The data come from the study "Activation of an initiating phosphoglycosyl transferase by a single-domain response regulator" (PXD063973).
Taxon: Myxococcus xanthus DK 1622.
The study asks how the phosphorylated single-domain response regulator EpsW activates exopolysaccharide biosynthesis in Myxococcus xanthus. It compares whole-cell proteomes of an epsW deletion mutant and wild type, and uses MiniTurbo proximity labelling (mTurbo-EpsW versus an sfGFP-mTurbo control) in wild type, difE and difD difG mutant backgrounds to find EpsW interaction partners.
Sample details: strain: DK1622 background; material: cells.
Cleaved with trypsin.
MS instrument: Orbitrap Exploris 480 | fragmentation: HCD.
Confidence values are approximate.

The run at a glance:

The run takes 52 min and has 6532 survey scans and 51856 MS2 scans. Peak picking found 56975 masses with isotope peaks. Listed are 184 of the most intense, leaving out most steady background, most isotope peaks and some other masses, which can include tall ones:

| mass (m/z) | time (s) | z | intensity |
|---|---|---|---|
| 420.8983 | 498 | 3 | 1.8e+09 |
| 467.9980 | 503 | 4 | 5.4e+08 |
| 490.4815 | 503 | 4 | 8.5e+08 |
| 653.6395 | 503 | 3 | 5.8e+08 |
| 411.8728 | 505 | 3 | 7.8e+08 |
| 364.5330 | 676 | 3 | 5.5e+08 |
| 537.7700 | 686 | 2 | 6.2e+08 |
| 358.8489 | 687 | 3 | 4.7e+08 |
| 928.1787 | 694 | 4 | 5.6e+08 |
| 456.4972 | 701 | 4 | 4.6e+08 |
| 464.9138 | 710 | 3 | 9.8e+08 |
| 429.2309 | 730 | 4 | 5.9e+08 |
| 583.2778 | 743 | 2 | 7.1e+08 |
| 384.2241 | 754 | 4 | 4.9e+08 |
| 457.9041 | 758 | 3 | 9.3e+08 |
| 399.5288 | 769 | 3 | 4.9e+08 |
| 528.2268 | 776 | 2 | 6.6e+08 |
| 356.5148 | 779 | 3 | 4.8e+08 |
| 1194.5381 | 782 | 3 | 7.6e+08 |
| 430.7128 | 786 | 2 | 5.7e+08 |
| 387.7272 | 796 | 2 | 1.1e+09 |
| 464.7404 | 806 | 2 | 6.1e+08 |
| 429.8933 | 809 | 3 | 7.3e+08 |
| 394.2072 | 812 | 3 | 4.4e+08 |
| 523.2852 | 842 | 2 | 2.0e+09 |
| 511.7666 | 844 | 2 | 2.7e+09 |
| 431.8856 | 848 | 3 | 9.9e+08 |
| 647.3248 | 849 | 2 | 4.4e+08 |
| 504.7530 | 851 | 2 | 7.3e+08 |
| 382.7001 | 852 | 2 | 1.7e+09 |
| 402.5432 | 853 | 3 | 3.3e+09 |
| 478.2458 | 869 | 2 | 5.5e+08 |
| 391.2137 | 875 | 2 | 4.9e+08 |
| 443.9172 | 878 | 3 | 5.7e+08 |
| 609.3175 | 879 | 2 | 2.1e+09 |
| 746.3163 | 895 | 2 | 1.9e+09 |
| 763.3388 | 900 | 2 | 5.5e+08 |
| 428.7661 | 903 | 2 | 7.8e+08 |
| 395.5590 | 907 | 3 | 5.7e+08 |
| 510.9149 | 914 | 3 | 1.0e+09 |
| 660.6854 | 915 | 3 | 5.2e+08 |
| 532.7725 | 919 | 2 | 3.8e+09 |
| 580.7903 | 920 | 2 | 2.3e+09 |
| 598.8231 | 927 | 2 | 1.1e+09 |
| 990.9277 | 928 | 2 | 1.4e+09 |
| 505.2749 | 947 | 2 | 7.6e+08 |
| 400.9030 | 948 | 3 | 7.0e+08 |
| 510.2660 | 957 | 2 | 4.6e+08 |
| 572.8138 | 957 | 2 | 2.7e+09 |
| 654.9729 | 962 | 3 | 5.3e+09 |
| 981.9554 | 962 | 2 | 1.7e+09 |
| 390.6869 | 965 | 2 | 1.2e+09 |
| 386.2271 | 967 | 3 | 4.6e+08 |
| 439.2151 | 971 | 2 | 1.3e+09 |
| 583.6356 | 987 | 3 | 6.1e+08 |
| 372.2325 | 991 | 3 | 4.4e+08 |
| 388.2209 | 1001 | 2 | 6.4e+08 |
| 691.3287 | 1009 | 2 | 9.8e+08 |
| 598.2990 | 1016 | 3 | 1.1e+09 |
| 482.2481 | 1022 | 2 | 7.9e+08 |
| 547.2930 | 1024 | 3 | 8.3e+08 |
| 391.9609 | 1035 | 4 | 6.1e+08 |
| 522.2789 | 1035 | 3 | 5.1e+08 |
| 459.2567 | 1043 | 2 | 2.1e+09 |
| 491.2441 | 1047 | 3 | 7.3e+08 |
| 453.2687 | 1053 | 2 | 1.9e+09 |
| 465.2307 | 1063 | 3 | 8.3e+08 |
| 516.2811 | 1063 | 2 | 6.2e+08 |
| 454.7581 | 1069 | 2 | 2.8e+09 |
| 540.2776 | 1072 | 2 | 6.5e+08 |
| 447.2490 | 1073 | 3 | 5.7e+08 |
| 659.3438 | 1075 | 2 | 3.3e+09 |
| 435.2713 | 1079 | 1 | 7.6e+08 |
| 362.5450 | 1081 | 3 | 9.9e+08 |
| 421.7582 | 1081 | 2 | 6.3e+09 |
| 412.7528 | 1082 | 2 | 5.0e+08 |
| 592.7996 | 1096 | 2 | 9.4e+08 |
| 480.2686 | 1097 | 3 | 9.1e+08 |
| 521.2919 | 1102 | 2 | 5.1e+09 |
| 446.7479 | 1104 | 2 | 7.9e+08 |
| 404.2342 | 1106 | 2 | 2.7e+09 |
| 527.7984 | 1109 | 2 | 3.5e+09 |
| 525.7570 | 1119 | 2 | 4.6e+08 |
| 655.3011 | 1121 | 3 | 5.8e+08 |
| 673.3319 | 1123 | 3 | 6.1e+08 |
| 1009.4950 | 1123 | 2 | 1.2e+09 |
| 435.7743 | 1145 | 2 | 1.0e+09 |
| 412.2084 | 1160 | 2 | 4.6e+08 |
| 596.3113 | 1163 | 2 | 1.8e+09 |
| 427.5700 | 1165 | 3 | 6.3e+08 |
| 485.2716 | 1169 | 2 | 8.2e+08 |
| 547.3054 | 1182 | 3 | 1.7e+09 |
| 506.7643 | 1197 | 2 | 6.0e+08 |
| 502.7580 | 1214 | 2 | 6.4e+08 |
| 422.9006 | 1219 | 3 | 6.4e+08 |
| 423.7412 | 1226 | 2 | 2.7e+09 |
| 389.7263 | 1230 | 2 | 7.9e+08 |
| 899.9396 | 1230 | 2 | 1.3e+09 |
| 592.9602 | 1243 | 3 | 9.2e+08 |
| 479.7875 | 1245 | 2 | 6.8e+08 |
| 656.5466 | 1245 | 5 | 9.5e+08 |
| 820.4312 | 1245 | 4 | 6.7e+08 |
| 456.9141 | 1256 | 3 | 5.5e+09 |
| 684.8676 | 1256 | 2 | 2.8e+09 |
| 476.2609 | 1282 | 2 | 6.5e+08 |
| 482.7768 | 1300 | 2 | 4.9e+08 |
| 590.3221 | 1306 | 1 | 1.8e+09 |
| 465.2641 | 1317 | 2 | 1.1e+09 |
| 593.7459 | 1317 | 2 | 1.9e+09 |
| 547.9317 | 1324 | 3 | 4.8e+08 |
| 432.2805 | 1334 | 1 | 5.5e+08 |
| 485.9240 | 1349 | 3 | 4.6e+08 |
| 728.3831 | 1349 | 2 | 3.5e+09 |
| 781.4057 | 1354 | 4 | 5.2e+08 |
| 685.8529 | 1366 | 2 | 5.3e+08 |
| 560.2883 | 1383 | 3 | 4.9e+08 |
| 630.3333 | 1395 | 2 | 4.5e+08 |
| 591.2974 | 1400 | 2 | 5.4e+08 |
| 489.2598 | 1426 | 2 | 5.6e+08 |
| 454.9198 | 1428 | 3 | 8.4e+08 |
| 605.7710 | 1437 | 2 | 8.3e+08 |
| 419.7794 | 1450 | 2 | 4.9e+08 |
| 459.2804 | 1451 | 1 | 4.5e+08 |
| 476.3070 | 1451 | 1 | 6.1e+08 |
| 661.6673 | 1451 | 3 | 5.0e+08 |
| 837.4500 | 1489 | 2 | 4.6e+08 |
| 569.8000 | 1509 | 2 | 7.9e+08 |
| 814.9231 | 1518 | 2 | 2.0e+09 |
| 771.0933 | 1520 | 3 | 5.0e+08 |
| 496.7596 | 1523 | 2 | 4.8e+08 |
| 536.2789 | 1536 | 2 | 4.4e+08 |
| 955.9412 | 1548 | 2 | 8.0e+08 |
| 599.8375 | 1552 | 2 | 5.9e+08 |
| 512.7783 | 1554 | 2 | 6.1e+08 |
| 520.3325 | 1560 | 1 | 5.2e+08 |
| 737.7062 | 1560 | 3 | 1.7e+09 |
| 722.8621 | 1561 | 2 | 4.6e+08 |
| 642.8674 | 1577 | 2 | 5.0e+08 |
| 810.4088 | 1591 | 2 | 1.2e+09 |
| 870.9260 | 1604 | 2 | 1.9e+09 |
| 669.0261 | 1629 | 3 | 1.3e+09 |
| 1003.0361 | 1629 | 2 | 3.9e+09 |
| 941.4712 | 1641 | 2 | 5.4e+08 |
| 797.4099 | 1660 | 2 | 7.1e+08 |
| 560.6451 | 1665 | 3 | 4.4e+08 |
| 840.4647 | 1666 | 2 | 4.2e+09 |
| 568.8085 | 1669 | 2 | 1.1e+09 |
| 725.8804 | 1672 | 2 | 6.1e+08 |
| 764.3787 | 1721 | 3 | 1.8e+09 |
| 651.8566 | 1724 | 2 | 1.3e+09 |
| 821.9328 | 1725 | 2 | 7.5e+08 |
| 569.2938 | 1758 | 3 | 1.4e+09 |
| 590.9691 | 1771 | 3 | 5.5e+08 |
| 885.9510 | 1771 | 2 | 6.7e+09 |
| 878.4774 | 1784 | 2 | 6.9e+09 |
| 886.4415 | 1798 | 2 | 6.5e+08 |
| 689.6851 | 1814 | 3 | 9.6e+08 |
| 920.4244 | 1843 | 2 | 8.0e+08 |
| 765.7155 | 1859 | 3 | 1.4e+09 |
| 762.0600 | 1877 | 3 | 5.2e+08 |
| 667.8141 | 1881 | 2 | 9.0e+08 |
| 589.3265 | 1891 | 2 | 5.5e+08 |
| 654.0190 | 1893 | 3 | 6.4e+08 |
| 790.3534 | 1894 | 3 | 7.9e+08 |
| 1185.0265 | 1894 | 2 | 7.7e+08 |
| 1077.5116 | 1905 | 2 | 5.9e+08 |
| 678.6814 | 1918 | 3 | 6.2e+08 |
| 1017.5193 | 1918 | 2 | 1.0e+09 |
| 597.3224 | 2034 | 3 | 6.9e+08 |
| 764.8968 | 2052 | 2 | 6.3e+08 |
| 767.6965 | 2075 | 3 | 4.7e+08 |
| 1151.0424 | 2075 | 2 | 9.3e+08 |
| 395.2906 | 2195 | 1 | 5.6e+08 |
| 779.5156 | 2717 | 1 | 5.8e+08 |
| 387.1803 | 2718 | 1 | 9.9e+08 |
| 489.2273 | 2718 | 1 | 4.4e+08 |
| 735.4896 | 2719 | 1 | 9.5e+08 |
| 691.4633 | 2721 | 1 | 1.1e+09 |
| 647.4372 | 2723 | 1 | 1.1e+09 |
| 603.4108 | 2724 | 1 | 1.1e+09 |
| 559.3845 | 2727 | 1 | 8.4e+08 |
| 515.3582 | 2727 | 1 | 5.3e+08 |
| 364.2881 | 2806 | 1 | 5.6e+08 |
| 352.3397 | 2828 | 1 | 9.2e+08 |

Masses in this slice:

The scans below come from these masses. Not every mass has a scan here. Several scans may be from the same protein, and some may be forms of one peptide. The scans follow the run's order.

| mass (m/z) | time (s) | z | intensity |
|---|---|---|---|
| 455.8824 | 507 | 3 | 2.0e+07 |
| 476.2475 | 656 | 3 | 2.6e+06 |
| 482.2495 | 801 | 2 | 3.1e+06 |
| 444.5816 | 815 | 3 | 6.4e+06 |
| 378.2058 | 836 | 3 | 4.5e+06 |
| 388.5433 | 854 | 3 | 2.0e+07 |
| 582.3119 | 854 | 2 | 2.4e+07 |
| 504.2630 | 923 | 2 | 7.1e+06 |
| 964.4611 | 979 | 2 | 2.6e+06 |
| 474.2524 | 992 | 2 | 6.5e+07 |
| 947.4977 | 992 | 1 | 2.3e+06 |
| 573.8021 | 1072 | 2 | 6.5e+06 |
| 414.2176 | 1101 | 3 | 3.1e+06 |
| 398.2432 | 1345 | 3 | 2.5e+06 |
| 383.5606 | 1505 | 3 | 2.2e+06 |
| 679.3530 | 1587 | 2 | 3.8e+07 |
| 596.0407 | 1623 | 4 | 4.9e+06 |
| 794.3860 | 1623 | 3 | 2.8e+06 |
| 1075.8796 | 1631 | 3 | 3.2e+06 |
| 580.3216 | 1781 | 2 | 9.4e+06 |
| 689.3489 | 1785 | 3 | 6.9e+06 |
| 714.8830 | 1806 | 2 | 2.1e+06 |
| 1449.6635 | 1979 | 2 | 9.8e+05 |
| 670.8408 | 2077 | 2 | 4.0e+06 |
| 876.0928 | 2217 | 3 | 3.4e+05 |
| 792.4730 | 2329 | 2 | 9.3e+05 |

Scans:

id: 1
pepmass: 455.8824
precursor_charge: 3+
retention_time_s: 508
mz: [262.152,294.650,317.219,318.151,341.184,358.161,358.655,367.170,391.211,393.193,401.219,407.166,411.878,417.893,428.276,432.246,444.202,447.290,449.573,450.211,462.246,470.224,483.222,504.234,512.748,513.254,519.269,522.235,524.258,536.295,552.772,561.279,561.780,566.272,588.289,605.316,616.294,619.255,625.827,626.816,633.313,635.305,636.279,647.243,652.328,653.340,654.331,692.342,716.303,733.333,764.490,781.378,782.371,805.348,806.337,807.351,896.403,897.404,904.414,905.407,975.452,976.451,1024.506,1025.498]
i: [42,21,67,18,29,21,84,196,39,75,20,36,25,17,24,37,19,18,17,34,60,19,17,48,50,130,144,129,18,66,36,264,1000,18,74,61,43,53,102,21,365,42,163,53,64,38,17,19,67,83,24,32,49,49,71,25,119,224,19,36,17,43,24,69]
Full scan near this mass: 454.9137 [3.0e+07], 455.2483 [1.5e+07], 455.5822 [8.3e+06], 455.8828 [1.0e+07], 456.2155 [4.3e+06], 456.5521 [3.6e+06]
Putative IDs:
- RYAAGNPNEMSR [99%]
Protein: MJ0042 family finger-like domain/tetratricopeptide repeat protein (MXAN_1942, Q1DAZ3)
Fragment ions: y2 262.15; y6-H2O++ 358.16; y6-NH3++ 358.66; y6++ 367.17; b3 391.21; y3 393.19; parent-NH3+++ 450.21; b4 462.25; b5 519.27; y4 522.24; a6 605.32; y5-NH3 619.26; b6 633.31; y5 636.28; y6-NH3 716.30; y6 733.33
Probable co-eluting peptide: LKPKDEGYDVAK [z=3] - y3 317.22; y4 432.25; y6 652.33; y7 781.38; y8 896.40

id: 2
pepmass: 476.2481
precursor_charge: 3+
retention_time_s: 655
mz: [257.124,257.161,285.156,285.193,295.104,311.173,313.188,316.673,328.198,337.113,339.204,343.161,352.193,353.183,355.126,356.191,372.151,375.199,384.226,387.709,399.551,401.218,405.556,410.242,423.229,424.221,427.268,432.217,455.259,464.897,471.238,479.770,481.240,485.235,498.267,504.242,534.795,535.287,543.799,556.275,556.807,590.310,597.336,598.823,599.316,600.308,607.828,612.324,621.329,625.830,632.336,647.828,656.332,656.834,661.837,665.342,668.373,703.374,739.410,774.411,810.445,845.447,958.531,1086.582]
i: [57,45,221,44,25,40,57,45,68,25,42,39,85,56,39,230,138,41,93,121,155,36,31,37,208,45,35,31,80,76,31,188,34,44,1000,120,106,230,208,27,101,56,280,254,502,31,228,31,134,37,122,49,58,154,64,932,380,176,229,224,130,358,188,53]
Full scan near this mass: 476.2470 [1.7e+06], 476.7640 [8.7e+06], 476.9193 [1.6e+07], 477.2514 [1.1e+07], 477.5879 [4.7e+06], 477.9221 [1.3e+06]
Putative IDs:
- NAEARPQLEEAAK [90%]
Protein: MJ0042 family finger-like domain/tetratricopeptide repeat protein (MXAN_1942, Q1DAZ3)
Fragment ions: b8-NH3++ 432.22; y10++ 556.81; y11-H2O++ 612.32; y11++ 621.33; y12++ 656.83
Probable co-eluting peptide: AAAAAVPPER [z=2] - b4 285.16; b5 356.19; y3 401.22; b6 455.26; y4 498.27; y5 597.34; y6 668.37; y7 739.41; y8 810.45

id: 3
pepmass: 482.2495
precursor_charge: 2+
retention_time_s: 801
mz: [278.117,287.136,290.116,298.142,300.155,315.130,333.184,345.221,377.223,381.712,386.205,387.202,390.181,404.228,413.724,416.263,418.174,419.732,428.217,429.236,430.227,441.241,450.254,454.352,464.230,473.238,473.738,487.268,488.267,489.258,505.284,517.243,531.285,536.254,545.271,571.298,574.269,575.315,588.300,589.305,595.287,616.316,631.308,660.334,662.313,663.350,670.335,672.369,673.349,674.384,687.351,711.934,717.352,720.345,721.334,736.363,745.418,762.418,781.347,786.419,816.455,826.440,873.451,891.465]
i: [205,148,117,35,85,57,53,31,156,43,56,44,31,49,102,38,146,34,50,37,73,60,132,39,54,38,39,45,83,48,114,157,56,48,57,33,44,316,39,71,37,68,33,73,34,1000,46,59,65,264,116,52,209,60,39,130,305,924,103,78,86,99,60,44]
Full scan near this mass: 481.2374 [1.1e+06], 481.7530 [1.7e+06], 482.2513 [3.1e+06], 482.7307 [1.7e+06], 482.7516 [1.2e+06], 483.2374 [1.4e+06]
Putative IDs:
- M(+15.99)AAVSVVDR [95%]
Protein: MJ0042 family finger-like domain/tetratricopeptide repeat protein (MXAN_1942, Q1DAZ3)
Fragment ions: b3 290.12; parent-H2O++ 473.24; parent-NH3++ 473.74; y5 575.32; y6 674.38; y7 745.42; y8 816.46
Probable co-eluting peptide: AEVSAQMVK [z=2] - b3 300.16; y3 377.22; y6 663.35; y7 762.42; y8 891.47

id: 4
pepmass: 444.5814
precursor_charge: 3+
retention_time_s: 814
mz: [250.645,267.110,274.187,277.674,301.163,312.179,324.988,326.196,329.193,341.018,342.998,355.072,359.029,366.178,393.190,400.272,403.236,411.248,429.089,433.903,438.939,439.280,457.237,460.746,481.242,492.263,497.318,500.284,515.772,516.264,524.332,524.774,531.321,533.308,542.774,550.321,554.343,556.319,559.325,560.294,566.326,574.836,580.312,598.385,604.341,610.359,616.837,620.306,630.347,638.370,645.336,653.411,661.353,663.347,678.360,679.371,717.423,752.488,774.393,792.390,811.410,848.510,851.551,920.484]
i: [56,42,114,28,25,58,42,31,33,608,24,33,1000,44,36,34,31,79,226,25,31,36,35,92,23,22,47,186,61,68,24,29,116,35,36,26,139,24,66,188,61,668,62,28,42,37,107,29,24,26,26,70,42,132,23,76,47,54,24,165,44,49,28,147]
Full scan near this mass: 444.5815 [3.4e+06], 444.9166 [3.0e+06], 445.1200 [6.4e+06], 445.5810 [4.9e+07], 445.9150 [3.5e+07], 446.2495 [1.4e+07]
Putative IDs:
- VLAQKEYPEVR [99%]
Protein: MJ0042 family finger-like domain/tetratricopeptide repeat protein (MXAN_1942, Q1DAZ3)
Fragment ions: y4++ 250.65; y2 274.19; b6-H2O++ 326.20; internal AQKE 457.24; y7++ 460.75; y4 500.28; y8-H2O++ 515.77; y8-NH3++ 516.26; y8++ 524.77; y9++ 560.29; y10++ 616.84; y5-H2O 645.34; y5 663.35; y6 792.39; y7 920.48
Probable co-eluting peptide: TLEHVVVGPPRK [z=3] - b4 481.24; y4 497.32; y5 554.34; b5 580.31; y6 653.41; y8 851.55

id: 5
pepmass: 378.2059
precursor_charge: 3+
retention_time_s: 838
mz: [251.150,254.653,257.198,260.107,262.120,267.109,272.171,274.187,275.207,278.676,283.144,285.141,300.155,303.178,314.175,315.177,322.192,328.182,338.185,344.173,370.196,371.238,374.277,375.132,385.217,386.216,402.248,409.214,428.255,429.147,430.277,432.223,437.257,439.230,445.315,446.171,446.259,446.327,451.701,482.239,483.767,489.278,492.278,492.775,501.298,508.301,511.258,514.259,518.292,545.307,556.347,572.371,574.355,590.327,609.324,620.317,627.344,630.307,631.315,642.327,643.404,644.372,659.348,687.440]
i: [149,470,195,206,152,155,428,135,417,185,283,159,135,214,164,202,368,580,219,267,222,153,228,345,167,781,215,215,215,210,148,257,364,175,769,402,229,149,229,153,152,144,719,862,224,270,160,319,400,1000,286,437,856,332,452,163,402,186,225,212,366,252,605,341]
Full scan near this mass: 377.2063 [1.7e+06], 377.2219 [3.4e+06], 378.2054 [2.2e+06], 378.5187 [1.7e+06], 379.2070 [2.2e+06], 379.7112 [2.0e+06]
Putative IDs:
- MQDALEAVKK [99%]
Protein: MJ0042 family finger-like domain/tetratricopeptide repeat protein (MXAN_1942, Q1DAZ3)
Fragment ions: y2-H2O 257.20; b2 260.11; y2 275.21; y5-H2O++ 278.68; internal DAL 300.16; y3 374.28; b3 375.13; y8-H2O++ 428.26; b4-NH3 429.15; y8++ 437.26; y4 445.32; b4 446.17; y9-H2O++ 492.28; y9-NH3++ 492.78; y5-H2O 556.35; y5 574.36; y6 687.44
Probable co-eluting peptide: TRGAYAIQVR [z=3] - y2 274.19; b3 315.18; b4 386.22; y3 402.25; b6 620.32

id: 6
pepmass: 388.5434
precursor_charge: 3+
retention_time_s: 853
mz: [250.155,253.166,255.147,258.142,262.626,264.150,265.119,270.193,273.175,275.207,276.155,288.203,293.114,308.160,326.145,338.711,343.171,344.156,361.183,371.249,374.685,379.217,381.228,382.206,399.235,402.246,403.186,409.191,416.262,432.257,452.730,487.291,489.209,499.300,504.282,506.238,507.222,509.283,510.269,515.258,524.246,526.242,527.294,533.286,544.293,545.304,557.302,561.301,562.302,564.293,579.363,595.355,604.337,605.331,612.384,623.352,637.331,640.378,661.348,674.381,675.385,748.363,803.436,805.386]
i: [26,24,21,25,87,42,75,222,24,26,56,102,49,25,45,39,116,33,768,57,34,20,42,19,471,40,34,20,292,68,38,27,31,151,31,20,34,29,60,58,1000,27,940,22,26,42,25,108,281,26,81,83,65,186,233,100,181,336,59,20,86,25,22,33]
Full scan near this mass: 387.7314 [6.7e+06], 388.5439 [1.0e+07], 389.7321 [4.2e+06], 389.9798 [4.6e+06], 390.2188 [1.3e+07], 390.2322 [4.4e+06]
Putative IDs:
- RLEQLYEGR [99%]
Protein: MJ0042 family finger-like domain/tetratricopeptide repeat protein (MXAN_1942, Q1DAZ3)
Fragment ions: b2-NH3 253.17; b4-H2O++ 255.15; y4++ 262.63; b4++ 264.15; internal YE-CO 265.12; b2 270.19; internal YE 293.11; y3-H2O 343.17; y3-NH3 344.16; y3 361.18; y6-NH3++ 374.69; b3-H2O 381.23; b3-NH3 382.21; b3 399.24; a4 499.30; y4-H2O 506.24; y4-NH3 507.22; b4-H2O 509.28; b4-NH3 510.27; y4 524.25; b4 527.29; a5 612.38; b5-NH3 623.35; y5 637.33; b5 640.38; y6-NH3 748.36; b6 803.44

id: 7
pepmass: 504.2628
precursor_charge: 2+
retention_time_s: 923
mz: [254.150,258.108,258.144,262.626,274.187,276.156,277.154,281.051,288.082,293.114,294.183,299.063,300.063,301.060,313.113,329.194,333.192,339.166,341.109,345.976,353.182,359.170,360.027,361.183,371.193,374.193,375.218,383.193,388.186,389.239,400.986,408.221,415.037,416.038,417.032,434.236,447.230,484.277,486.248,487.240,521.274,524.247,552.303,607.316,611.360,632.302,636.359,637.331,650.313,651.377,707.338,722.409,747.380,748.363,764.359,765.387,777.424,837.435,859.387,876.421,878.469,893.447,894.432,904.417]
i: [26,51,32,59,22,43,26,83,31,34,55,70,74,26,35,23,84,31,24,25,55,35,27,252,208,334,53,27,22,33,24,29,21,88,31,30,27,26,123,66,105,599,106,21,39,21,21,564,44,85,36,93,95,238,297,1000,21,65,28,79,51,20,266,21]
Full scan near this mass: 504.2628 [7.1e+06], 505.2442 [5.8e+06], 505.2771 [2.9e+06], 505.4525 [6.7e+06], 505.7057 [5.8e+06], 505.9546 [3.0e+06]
Compared with scan 6, the neutral mass is about 156.10 Da lighter. Recurring here: that scan's y3, y4, y4++ and y5. Shifted by that mass: scan 6's b4 to 371.19 (b3 here), b5 to 484.28 (b4 here).
Putative IDs:
- LEQLYEGR [99%]
Protein: MJ0042 family finger-like domain/tetratricopeptide repeat protein (MXAN_1942, Q1DAZ3)
Fragment ions: internal EQ 258.11; y4++ 262.63; internal LY 277.15; internal YE 293.11; b3-H2O 353.18; y3 361.18; b3 371.19; y6-H2O++ 374.19; b4 484.28; y4 524.25; y5 637.33; y6-H2O 747.38; y6-NH3 748.36; y6 765.39; y7-H2O 876.42; y7 894.43
Probable co-eluting peptide: ELGGESTWK [z=2] - y2 333.19; y4 521.27; y5 650.31; y6 707.34; y7 764.36

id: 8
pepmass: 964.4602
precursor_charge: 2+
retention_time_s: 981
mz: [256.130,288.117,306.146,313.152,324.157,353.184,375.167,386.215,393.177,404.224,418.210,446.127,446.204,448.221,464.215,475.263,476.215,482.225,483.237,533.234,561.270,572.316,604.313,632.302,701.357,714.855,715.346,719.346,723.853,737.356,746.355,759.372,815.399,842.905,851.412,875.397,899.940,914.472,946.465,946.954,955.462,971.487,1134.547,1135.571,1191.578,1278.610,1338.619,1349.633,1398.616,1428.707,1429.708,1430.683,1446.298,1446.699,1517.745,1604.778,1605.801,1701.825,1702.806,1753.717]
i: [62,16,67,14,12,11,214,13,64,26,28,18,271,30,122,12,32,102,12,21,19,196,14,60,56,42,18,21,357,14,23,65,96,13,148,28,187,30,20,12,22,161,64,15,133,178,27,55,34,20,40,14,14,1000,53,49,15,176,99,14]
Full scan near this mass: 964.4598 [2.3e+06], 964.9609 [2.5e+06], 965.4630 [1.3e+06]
Putative IDs:
- EPPSAPASGYGVNEPAGTAR [99%]
Protein: MJ0042 family finger-like domain/tetratricopeptide repeat protein (MXAN_1942, Q1DAZ3)
Fragment ions: internal PSA 256.13; b3-H2O 306.15; internal PASG 313.15; b3 324.16; internal PPSA 353.18; y4-H2O 386.22; b4-H2O 393.18; y4 404.22; b5-H2O 464.22; y5 475.26; internal PASGY 476.22; b5 482.23; internal PASGYG 533.23; b6-H2O 561.27; y6 572.32; b7-H2O 632.30; y7 701.36; y15-H2O++ 714.86; y15-NH3++ 715.35; b8-H2O 719.35; y15++ 723.85; b8 737.36; y16++ 759.37; y8 815.40; y18-NH3++ 842.91; y18++ 851.41; y19++ 899.94; y9 914.47; parent-H2O++ 955.46; y10 971.49; y11 1134.55; y12 1191.58; y13 1278.61; y14 1349.63; y15-H2O 1428.71; y15 1446.70; y16 1517.75; y17 1604.78; y18 1701.83

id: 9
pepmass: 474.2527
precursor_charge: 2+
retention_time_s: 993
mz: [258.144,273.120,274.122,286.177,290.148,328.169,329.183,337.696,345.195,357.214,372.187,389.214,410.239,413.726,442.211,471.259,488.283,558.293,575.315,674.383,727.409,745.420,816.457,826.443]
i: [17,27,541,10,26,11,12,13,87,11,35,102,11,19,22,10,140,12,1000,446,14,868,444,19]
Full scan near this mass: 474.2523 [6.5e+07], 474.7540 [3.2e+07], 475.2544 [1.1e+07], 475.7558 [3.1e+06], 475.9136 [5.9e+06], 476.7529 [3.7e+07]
Against scan 3, this peptide measures about 15.99 Da lighter. Recurring here: scan 3's y5, y6, y7 and y8. Moved by the same mass: scan 3's b3 to 274.12.
Putative IDs:
- MAAVSVVDR [99%]
Protein: MJ0042 family finger-like domain/tetratricopeptide repeat protein (MXAN_1942, Q1DAZ3)
Fragment ions: internal AVS 258.14; y2-NH3 273.12; b3 274.12; internal VSV 286.18; y2 290.15; y6-NH3++ 329.18; y6++ 337.70; internal AVSV 357.21; y3-NH3 372.19; y3 389.21; b5-H2O 442.21; y4-NH3 471.26; y4 488.28; y5-NH3 558.29; y5 575.32; y6 674.38; y7-H2O 727.41; y7 745.42; y8 816.46

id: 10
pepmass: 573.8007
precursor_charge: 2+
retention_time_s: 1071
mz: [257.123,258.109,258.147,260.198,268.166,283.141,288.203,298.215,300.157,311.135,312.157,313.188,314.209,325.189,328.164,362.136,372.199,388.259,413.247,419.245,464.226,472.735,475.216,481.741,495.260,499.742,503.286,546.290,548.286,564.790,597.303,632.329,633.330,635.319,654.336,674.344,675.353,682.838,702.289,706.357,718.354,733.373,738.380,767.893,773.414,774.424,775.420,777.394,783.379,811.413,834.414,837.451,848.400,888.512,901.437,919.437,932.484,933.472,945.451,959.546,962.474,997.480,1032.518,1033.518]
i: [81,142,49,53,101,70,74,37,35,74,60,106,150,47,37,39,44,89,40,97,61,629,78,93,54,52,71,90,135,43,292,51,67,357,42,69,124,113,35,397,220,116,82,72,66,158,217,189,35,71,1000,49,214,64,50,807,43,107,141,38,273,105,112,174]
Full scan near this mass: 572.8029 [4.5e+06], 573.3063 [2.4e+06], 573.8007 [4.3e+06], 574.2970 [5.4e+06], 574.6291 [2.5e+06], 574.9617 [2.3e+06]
Putative IDs:
- LAQGAASEMLR [99%]
Protein: Peptidase M54 (MXAN_0282, Q1DFL1)
Fragment ions: internal AQG 257.12; y2 288.20; b3 313.19; internal AQGA 328.16; y3 419.25; y9-H2O++ 472.74; y9++ 481.74; b6-NH3 495.26; y4 548.29; parent-H2O++ 564.79; y5 635.32; y6 706.36; y7 777.39; y8 834.41; y9-NH3 945.45; y9 962.47; y10 1033.52
Probable co-eluting peptide: LLADTEDGLAK [z=2] - b3 298.22; y4 388.26; y5 503.29; y6 632.33; y7 733.37; y8 848.40; y9 919.44; y10 1032.52

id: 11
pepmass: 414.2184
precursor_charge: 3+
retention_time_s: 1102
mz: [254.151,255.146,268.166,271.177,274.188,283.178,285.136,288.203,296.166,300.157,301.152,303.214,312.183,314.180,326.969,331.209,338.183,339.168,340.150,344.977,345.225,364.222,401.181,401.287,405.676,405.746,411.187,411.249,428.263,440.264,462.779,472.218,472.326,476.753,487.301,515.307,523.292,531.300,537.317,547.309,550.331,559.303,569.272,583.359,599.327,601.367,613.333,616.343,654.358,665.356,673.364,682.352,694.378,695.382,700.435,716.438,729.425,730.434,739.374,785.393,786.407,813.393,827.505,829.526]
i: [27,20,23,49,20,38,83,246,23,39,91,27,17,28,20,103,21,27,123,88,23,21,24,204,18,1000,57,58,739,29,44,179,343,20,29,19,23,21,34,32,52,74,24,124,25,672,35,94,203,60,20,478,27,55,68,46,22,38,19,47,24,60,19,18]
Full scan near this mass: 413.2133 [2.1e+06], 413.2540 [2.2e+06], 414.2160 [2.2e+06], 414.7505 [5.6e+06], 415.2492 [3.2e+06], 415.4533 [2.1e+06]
Putative IDs:
- DREAPLMPGVR [99%]
Protein: Ribosomal protein L11 methyltransferase (prmA, Q1DD74)
Fragment ions: internal PGV 254.15; y2 274.19; b5++ 285.14; y3-NH3 314.18; y3 331.21; b3 401.18; y4 428.26; b4 472.22; y9-NH3++ 476.75; y5 559.30; b5 569.27; a6 654.36; b6 682.35; b7 813.39

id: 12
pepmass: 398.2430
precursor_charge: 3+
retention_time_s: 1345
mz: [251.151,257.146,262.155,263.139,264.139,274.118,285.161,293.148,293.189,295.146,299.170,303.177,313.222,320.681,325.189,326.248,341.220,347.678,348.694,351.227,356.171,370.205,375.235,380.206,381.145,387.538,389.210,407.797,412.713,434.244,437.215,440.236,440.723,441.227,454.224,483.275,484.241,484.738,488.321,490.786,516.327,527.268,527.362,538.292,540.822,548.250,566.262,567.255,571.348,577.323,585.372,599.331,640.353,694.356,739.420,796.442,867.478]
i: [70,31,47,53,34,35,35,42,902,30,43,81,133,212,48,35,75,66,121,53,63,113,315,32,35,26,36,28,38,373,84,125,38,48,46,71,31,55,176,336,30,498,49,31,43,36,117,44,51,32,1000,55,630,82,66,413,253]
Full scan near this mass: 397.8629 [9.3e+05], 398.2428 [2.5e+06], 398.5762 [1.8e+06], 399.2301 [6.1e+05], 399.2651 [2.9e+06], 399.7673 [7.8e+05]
Putative IDs:
- LVLAGVLSHQR [99%]
Protein: Ribosomal protein L11 methyltransferase (prmA, Q1DD74)
Fragment ions: y4++ 264.14; y2 303.18; y5++ 320.68; b3 326.25; internal VLAG 341.22; y8++ 434.24; y3 440.24; y9++ 490.79; y4 527.27; y5 640.35; y6 739.42; y7 796.44; y8 867.48

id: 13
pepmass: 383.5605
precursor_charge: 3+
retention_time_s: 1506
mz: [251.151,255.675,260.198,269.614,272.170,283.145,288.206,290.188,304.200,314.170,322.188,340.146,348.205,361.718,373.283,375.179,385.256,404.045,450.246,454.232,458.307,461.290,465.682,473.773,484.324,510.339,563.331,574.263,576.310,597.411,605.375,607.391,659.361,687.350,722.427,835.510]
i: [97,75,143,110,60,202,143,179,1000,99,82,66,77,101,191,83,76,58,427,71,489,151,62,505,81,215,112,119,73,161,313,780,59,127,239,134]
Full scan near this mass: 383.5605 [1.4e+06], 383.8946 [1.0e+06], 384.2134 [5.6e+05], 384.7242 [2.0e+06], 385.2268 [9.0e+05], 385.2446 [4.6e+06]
Putative IDs:
- ALELDPHLLK [99%]
Protein: MJ0042 family finger-like domain/tetratricopeptide repeat protein (MXAN_1942, Q1DAZ3)
Fragment ions: internal HL 251.15; y4++ 255.68; y2 260.20; y5++ 304.20; b3 314.17; y8+++ 322.19; internal PHL 348.21; y6++ 361.72; y3 373.28; internal PHLL 461.29; y8-H2O++ 473.77; y4 510.34; y5 607.39; y6 722.43; y7 835.51

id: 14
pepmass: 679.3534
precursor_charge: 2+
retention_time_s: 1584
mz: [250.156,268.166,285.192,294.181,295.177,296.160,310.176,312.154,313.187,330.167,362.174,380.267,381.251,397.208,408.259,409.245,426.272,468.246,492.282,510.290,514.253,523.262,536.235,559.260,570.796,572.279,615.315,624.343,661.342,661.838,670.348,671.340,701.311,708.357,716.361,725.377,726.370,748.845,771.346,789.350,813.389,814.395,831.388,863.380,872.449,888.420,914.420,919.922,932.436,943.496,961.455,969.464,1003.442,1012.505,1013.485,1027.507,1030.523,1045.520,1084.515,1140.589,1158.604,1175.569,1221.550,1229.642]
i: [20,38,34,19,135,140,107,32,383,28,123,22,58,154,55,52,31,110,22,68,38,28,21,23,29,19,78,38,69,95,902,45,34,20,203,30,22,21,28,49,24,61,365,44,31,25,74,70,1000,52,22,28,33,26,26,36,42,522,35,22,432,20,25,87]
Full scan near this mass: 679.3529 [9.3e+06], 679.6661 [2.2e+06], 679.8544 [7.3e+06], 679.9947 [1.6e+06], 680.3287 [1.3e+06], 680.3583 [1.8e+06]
Putative IDs:
- QALLTDTFASYK [99%]
Protein: MJ0042 family finger-like domain/tetratricopeptide repeat protein (MXAN_1942, Q1DAZ3)
Fragment ions: a3 285.19; b3-H2O 295.18; b3-NH3 296.16; y2 310.18; internal LTD-H2O 312.15; b3 313.19; internal LTD 330.17; y3 397.21; b4-H2O 408.26; b4-NH3 409.25; b4 426.27; y4 468.25; b5-NH3 510.29; y9-H2O++ 514.25; y9++ 523.26; y10-H2O++ 570.80; y5 615.32; parent-H2O++ 670.35; y6 716.36; b7-H2O 725.38; b7-NH3 726.37; y7 831.39; b8-H2O 872.45; y8-H2O 914.42; y8 932.44; b9-H2O 943.50; y9-H2O 1027.51; b10-H2O 1030.52; y9 1045.52; y10-H2O 1140.59; y10 1158.60; y11 1229.64
Probable co-eluting peptide: EQRYPDVDAM(+15.99)LEDFYK [z=3] - y5 701.31; b6 789.35; y6 814.40; b7 888.42; b8 1003.44

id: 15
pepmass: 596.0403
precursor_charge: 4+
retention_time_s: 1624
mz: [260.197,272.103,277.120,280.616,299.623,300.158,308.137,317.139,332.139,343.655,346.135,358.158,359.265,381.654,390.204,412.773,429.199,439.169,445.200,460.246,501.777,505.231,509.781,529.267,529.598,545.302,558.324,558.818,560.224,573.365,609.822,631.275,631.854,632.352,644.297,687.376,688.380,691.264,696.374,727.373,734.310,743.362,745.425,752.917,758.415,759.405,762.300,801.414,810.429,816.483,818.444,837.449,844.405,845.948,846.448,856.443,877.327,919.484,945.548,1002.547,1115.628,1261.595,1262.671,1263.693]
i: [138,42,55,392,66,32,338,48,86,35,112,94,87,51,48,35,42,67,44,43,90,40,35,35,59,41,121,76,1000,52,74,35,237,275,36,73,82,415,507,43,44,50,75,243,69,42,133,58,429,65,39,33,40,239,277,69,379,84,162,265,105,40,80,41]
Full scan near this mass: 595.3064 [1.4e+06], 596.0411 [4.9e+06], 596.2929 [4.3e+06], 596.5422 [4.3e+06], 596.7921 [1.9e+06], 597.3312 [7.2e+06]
Putative IDs:
- C(+57.02)RQDMADIEFLGEKDVDVIK [99%]
Protein: MJ0042 family finger-like domain/tetratricopeptide repeat protein (MXAN_1942, Q1DAZ3)
Fragment ions: y2 260.20; b4-NH3++ 272.10; internal EF 277.12; b4++ 280.62; b2 317.14; b5++ 346.14; internal DIE 358.16; y3 359.27; b6++ 381.65; internal IEF 390.20; internal ADIE 429.20; b7++ 439.17; b3 445.20; y9++ 501.78; internal DIEF 505.23; y10++ 558.32; b4 560.22; y5 573.37; y11++ 631.85; y11++ 13C 632.35; y12-H2O++ 687.38; y6 688.38; b5 691.26; y12++ 696.37; a6 734.31; y13++ 752.92; b6 762.30; y14++ 810.43; y7 816.48; y15++ 845.95; y15++ 13C 846.45; b7 877.33; y9 1002.55; y10 1115.63

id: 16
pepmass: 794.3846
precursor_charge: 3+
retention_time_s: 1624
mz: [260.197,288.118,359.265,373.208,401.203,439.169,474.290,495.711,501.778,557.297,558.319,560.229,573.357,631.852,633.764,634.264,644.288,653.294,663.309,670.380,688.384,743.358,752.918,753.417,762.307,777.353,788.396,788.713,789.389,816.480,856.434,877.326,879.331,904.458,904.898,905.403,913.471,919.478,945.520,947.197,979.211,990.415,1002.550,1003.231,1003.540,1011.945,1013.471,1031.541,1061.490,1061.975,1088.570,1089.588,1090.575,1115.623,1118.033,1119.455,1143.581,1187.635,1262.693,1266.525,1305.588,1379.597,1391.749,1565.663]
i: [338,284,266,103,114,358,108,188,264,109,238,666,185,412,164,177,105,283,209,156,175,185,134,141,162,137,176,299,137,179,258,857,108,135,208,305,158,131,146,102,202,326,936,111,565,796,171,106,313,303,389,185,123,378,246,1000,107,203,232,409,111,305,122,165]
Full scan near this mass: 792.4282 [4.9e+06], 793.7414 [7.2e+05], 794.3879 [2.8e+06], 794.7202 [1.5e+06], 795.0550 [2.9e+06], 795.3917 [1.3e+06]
Same neutral mass as scan 15, in a different charge state and at about the same time. The peaks in common include scan 15's y6, y7, y9, y9++, y10, y10++, y11++ and y13++.
Putative IDs:
- C(+57.02)RQDMADIEFLGEKDVDVIK [99%]
Protein: MJ0042 family finger-like domain/tetratricopeptide repeat protein (MXAN_1942, Q1DAZ3)
Fragment ions: y2 260.20; y3 359.27; b7++ 439.17; y4 474.29; b8++ 495.71; y9++ 501.78; y10++ 558.32; b4 560.23; y5 573.36; y11++ 631.85; b10++ 633.76; b10++ 13C 634.26; y6-H2O 670.38; y6 688.38; y13++ 752.92; y13++ 13C 753.42; b6 762.31; parent-H2O+++ 788.40; parent-NH3+++ 788.71; y7 816.48; b7 877.33; b15++ 904.90; b15++ 13C 905.40; y8 945.52; b8 990.42; y9 1002.55; b17++ 1011.95; b18++ 1061.49; y10 1115.62; b19++ 1118.03; b9 1119.46; y11 1262.69; b10 1266.53; b11 1379.60; y12 1391.75; b13 1565.66
Probable co-eluting peptide: TADIVGLDTFTHVAK [z=2] - b3 288.12; b4 401.20; y10 1088.57; y11 1187.64

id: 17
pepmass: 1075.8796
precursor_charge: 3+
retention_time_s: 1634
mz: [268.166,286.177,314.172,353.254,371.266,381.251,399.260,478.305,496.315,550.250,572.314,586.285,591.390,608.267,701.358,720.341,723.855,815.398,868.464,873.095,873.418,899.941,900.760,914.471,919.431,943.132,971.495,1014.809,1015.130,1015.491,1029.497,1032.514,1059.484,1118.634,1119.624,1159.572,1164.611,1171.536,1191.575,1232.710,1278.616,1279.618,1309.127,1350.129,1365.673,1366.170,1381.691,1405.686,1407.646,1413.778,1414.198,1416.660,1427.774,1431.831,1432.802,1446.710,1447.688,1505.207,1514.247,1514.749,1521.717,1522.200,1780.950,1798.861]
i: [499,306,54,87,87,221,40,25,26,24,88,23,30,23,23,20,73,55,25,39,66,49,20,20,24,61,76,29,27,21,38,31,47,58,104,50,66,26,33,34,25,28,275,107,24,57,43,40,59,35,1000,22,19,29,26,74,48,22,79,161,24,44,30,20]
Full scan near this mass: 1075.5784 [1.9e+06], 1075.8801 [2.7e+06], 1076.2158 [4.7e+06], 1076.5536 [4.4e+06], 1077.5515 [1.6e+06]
Against scan 8, this peptide measures about 1297.71 Da heavier. Shared peaks include scan 8's y8, y9, y10, y12, y13, y15, y15++ and y19++.
Putative IDs:
- VVSIPLPSDAYREPPSAPASGYGVNEPAGTAR [90%]
Protein: MJ0042 family finger-like domain/tetratricopeptide repeat protein (MXAN_1942, Q1DAZ3)
Fragment ions: b3-H2O 268.17; b3 286.18; a4 371.27; b4-H2O 381.25; b4 399.26; b5-H2O 478.31; b5 496.32; y6 572.31; b6-H2O 591.39; y7 701.36; y15++ 723.86; y8 815.40; y19++ 899.94; y9 914.47; y10 971.50; y23++ 1159.57; y12 1191.58; y13 1278.62; y13 13C 1279.62; y26++ 1309.13; y27++ 1365.67; y27++ 13C 1366.17; y28-NH3++ 1405.69; y28++ 1414.20; b13 1427.77; y15 1446.71; y30++ 1514.25; y30++ 13C 1514.75; y19 1798.86

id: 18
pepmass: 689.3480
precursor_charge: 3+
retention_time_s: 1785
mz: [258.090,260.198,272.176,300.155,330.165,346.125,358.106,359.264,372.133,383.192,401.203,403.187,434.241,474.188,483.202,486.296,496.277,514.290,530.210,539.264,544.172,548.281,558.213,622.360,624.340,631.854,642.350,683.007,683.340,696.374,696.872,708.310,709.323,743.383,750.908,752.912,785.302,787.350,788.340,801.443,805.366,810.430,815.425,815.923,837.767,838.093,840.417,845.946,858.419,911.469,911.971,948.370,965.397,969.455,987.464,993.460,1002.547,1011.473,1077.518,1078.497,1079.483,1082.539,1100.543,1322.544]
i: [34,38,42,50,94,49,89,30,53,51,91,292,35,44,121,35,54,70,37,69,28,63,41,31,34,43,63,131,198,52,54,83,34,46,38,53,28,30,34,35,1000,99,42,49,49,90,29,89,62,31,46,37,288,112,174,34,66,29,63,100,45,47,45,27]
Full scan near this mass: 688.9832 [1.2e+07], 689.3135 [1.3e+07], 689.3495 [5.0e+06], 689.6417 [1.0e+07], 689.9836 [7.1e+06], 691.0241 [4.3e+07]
Putative IDs:
- QDMADIEFLGEKDVDVIK at M+1 [90%]
Protein: MJ0042 family finger-like domain/tetratricopeptide repeat protein (MXAN_1942, Q1DAZ3)
Fragment ions: y2 260.20; b3-NH3 358.11; y3 359.26; b5-NH3 544.17; y11++ 631.85; parent-H2O+++ 683.01; parent-NH3+++ 683.34; y12++ 696.37; y12++ 13C 696.87; y13++ 752.91; y14++ 810.43; y15++ 845.95; y16++ 911.47; y16++ 13C 911.97; y9 1002.55

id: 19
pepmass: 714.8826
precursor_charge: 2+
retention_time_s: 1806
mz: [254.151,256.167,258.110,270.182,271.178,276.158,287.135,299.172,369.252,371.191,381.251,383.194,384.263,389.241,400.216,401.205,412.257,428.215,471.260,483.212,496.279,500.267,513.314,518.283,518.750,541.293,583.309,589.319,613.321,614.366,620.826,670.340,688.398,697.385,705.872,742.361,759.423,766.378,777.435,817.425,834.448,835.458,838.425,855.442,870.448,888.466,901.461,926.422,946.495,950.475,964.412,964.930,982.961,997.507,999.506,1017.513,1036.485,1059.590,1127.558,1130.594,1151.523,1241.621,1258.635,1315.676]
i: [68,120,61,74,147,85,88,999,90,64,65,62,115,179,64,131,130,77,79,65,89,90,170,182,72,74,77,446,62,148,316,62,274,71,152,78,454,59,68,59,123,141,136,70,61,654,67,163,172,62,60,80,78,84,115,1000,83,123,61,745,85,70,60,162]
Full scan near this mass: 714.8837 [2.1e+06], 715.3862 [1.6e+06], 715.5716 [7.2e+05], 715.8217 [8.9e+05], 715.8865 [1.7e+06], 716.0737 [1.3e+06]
Putative IDs:
- LGQLEEAVAELEK [99%]
Protein: MJ0042 family finger-like domain/tetratricopeptide repeat protein (MXAN_1942, Q1DAZ3)
Fragment ions: a3 271.18; y2 276.16; b3 299.17; internal QLE 371.19; a4 384.26; y3 389.24; b4 412.26; internal GQLE 428.22; y4-H2O 500.27; y4 518.28; b5 541.29; y5 589.32; y11-H2O++ 620.83; b6 670.34; y6 688.40; parent-H2O++ 705.87; y7 759.42; y8-H2O 870.45; y8 888.47; y9-H2O 999.51; y9 1017.51; y10 1130.59; y11-NH3 1241.62; y11 1258.64; y12 1315.68
Probable co-eluting peptide: GTGVISAEDAIEYGYTGPALR [z=3] - y5 513.31; y6 614.37; y8 834.45; y9 997.51

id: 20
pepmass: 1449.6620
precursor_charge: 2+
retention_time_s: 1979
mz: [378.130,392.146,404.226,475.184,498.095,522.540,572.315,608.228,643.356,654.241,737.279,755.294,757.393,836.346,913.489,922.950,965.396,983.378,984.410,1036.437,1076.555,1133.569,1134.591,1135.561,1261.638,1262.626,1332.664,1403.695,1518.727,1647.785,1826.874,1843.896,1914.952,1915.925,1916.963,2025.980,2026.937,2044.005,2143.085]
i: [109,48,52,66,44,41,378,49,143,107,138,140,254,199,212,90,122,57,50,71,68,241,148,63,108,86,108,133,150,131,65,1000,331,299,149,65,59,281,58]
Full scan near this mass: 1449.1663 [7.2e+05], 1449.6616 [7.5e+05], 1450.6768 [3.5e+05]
Putative IDs:
- DFDFETVEAPVEDAAQGYGVNAPAGTAR at M+1 [99%]
Protein: MJ0042 family finger-like domain/tetratricopeptide repeat protein (MXAN_1942, Q1DAZ3)
Fragment ions: b3 378.13; internal DFE 392.15; y4 404.23; y6 572.32; y7 643.36; b5 654.24; b6-H2O 737.28; b6 755.29; y8 757.39; b7-H2O 836.35; y10 913.49; b8-H2O 965.40; b9-H2O 1036.44; y11 1076.56; y12 1133.57; y13 1261.64; y14 1332.66; y15 1403.70; y16 1518.73; y17 1647.79; y19-NH3 1826.87; y19 1843.90; y20 1914.95; y21-H2O 2025.98; y21-NH3 2026.94; y21 2044.01

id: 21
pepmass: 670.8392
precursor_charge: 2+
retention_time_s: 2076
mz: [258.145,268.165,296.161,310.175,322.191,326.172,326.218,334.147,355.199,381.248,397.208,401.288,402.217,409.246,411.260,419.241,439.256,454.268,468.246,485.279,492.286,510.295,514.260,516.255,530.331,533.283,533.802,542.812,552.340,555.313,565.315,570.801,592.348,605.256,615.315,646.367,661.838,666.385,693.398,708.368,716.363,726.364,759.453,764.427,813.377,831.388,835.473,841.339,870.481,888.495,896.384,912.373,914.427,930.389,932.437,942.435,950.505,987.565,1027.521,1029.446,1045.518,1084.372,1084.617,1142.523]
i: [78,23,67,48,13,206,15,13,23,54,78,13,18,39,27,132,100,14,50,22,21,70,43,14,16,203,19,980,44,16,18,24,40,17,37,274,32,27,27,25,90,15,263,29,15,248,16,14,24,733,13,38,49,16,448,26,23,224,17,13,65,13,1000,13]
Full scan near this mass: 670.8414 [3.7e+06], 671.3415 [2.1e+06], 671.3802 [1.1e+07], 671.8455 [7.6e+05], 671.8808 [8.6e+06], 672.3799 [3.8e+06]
Against scan 14, this peptide measures about 17.03 Da lighter. The peaks in common include scan 14's y2, y3, y4, y5, y6, y7, y8 and y9. Moved by the same mass: that scan's b3 to 296.16, b4 to 409.25.
Putative IDs:
- (-17.03)-QALLTDTFASYK [99%]
Protein: MJ0042 family finger-like domain/tetratricopeptide repeat protein (MXAN_1942, Q1DAZ3)
Fragment ions: a3 268.17; b3 296.16; y2 310.18; a4 381.25; y3 397.21; b4 409.25; y4 468.25; b5-H2O 492.29; b5 510.30; y9-H2O++ 514.26; y10-H2O++ 570.80; y5 615.32; parent-H2O++ 661.84; y6 716.36; b7 726.36; y7-H2O 813.38; y7 831.39; y8-H2O 914.43; y8 932.44; y9-H2O 1027.52; y9 1045.52
Probable co-eluting peptide: TGVPVEILNPFR [z=2] - b3 258.15; y2 322.19; b4 355.20; y3 419.24; b5 454.27; y4 533.28; y5 646.37; y6 759.45; y7 888.50; y8 987.57; y9 1084.62

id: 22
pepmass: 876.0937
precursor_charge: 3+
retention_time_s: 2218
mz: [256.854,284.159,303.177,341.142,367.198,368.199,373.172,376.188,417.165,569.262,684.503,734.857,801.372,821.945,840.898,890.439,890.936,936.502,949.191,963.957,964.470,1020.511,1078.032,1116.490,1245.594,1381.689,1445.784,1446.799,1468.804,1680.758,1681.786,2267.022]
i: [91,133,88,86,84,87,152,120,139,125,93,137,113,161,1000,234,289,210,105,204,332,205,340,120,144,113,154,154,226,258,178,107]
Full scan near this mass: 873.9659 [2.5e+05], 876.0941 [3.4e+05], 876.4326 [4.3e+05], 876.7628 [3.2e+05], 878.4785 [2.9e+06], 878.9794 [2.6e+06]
Putative IDs:
- GISDVDLFVPDSPFVFGEADRESK [90%]
Protein: Peptidase M54 (MXAN_0282, Q1DFL1)
Fragment ions: b4 373.17; internal DLF 376.19; internal SDVD 417.17; b6-H2O 569.26; y13++ 734.86; y15++ 840.90; y16++ 890.44; y16++ 13C 890.94; y17++ 963.96; y18++ 1020.51; y19++ 1078.03; b12 1245.59; y12 1381.69; y15 1680.76

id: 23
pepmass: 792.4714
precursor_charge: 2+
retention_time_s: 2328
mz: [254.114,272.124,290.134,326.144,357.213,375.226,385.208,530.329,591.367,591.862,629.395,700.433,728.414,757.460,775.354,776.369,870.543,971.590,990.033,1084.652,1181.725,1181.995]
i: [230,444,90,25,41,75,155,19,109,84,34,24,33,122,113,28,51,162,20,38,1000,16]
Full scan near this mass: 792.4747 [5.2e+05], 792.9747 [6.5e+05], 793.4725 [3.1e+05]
Putative IDs:
- STTIPITLGAVLLER [99%]
Protein: MJ0042 family finger-like domain/tetratricopeptide repeat protein (MXAN_1942, Q1DAZ3)
Fragment ions: b3-H2O 272.12; b3 290.13; b4-H2O 385.21; y4 530.33; y11++ 591.37; y5 629.40; y6 700.43; y7 757.46; y8 870.54; y9 971.59; y11 1181.73

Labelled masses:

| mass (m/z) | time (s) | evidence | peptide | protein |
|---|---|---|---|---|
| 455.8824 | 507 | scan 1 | RYAAGNPNEMSR | MJ0042 family finger-like domain/tetratricopeptide repeat protein (Q1DAZ3) |
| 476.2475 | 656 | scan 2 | NAEARPQLEEAAK | MJ0042 family finger-like domain/tetratricopeptide repeat protein (Q1DAZ3) |
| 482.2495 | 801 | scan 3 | M(+15.99)AAVSVVDR | MJ0042 family finger-like domain/tetratricopeptide repeat protein (Q1DAZ3) |
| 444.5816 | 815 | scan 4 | VLAQKEYPEVR | MJ0042 family finger-like domain/tetratricopeptide repeat protein (Q1DAZ3) |
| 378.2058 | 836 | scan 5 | MQDALEAVKK | MJ0042 family finger-like domain/tetratricopeptide repeat protein (Q1DAZ3) |
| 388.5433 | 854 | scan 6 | RLEQLYEGR | MJ0042 family finger-like domain/tetratricopeptide repeat protein (Q1DAZ3) |
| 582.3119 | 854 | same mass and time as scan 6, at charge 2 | RLEQLYEGR | MJ0042 family finger-like domain/tetratricopeptide repeat protein (Q1DAZ3) |
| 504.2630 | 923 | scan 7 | LEQLYEGR | MJ0042 family finger-like domain/tetratricopeptide repeat protein (Q1DAZ3) |
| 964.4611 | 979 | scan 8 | EPPSAPASGYGVNEPAGTAR | MJ0042 family finger-like domain/tetratricopeptide repeat protein (Q1DAZ3) |
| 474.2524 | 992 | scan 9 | MAAVSVVDR | MJ0042 family finger-like domain/tetratricopeptide repeat protein (Q1DAZ3) |
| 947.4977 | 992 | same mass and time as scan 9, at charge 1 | MAAVSVVDR | MJ0042 family finger-like domain/tetratricopeptide repeat protein (Q1DAZ3) |
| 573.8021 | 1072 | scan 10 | LAQGAASEMLR | Peptidase M54 (Q1DFL1) |
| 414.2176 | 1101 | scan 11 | DREAPLMPGVR | prmA |
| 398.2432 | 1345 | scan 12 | LVLAGVLSHQR | prmA |
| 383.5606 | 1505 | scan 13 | ALELDPHLLK | MJ0042 family finger-like domain/tetratricopeptide repeat protein (Q1DAZ3) |
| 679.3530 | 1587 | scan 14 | QALLTDTFASYK | MJ0042 family finger-like domain/tetratricopeptide repeat protein (Q1DAZ3) |
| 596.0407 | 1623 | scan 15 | C(+57.02)RQDMADIEFLGEKDVDVIK | MJ0042 family finger-like domain/tetratricopeptide repeat protein (Q1DAZ3) |
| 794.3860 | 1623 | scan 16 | C(+57.02)RQDMADIEFLGEKDVDVIK | MJ0042 family finger-like domain/tetratricopeptide repeat protein (Q1DAZ3) |
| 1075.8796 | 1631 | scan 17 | VVSIPLPSDAYREPPSAPASGYGVNEPAGTAR | MJ0042 family finger-like domain/tetratricopeptide repeat protein (Q1DAZ3) |
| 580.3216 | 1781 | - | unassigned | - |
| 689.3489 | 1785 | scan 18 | QDMADIEFLGEKDVDVIK at M+1 | MJ0042 family finger-like domain/tetratricopeptide repeat protein (Q1DAZ3) |
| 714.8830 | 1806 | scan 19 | LGQLEEAVAELEK | MJ0042 family finger-like domain/tetratricopeptide repeat protein (Q1DAZ3) |
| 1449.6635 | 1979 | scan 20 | DFDFETVEAPVEDAAQGYGVNAPAGTAR at M+1 | MJ0042 family finger-like domain/tetratricopeptide repeat protein (Q1DAZ3) |
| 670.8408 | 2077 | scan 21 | (-17.03)-QALLTDTFASYK | MJ0042 family finger-like domain/tetratricopeptide repeat protein (Q1DAZ3) |
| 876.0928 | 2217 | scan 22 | GISDVDLFVPDSPFVFGEADRESK | Peptidase M54 (Q1DFL1) |
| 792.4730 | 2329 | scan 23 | STTIPITLGAVLLER | MJ0042 family finger-like domain/tetratricopeptide repeat protein (Q1DAZ3) |

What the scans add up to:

- Scans 1, 2, 3, 4, 5, 6, 7, 8, 9, 13, 14, 15, 16, 17, 18, 19, 20, 21 and 23: 16 peptides of MJ0042 family finger-like domain/tetratricopeptide repeat protein (MXAN_1942, Q1DAZ3). These scans cover residues 361-420, 806-823, 887-898, 907-917, 930-961, 1187-1196, 1255-1267, 1333-1342, 1355-1367 and 1375-1389 of its 1628 residues.
- Scans 10 and 22: 2 peptides of Peptidase M54 (MXAN_0282, Q1DFL1). These scans cover residues 77-100 and 109-119 of its 175 residues.
- Scans 11 and 12: 2 peptides of Ribosomal protein L11 methyltransferase (prmA, Q1DD74). These scans cover residues 36-46 and 248-258 of its 288 residues.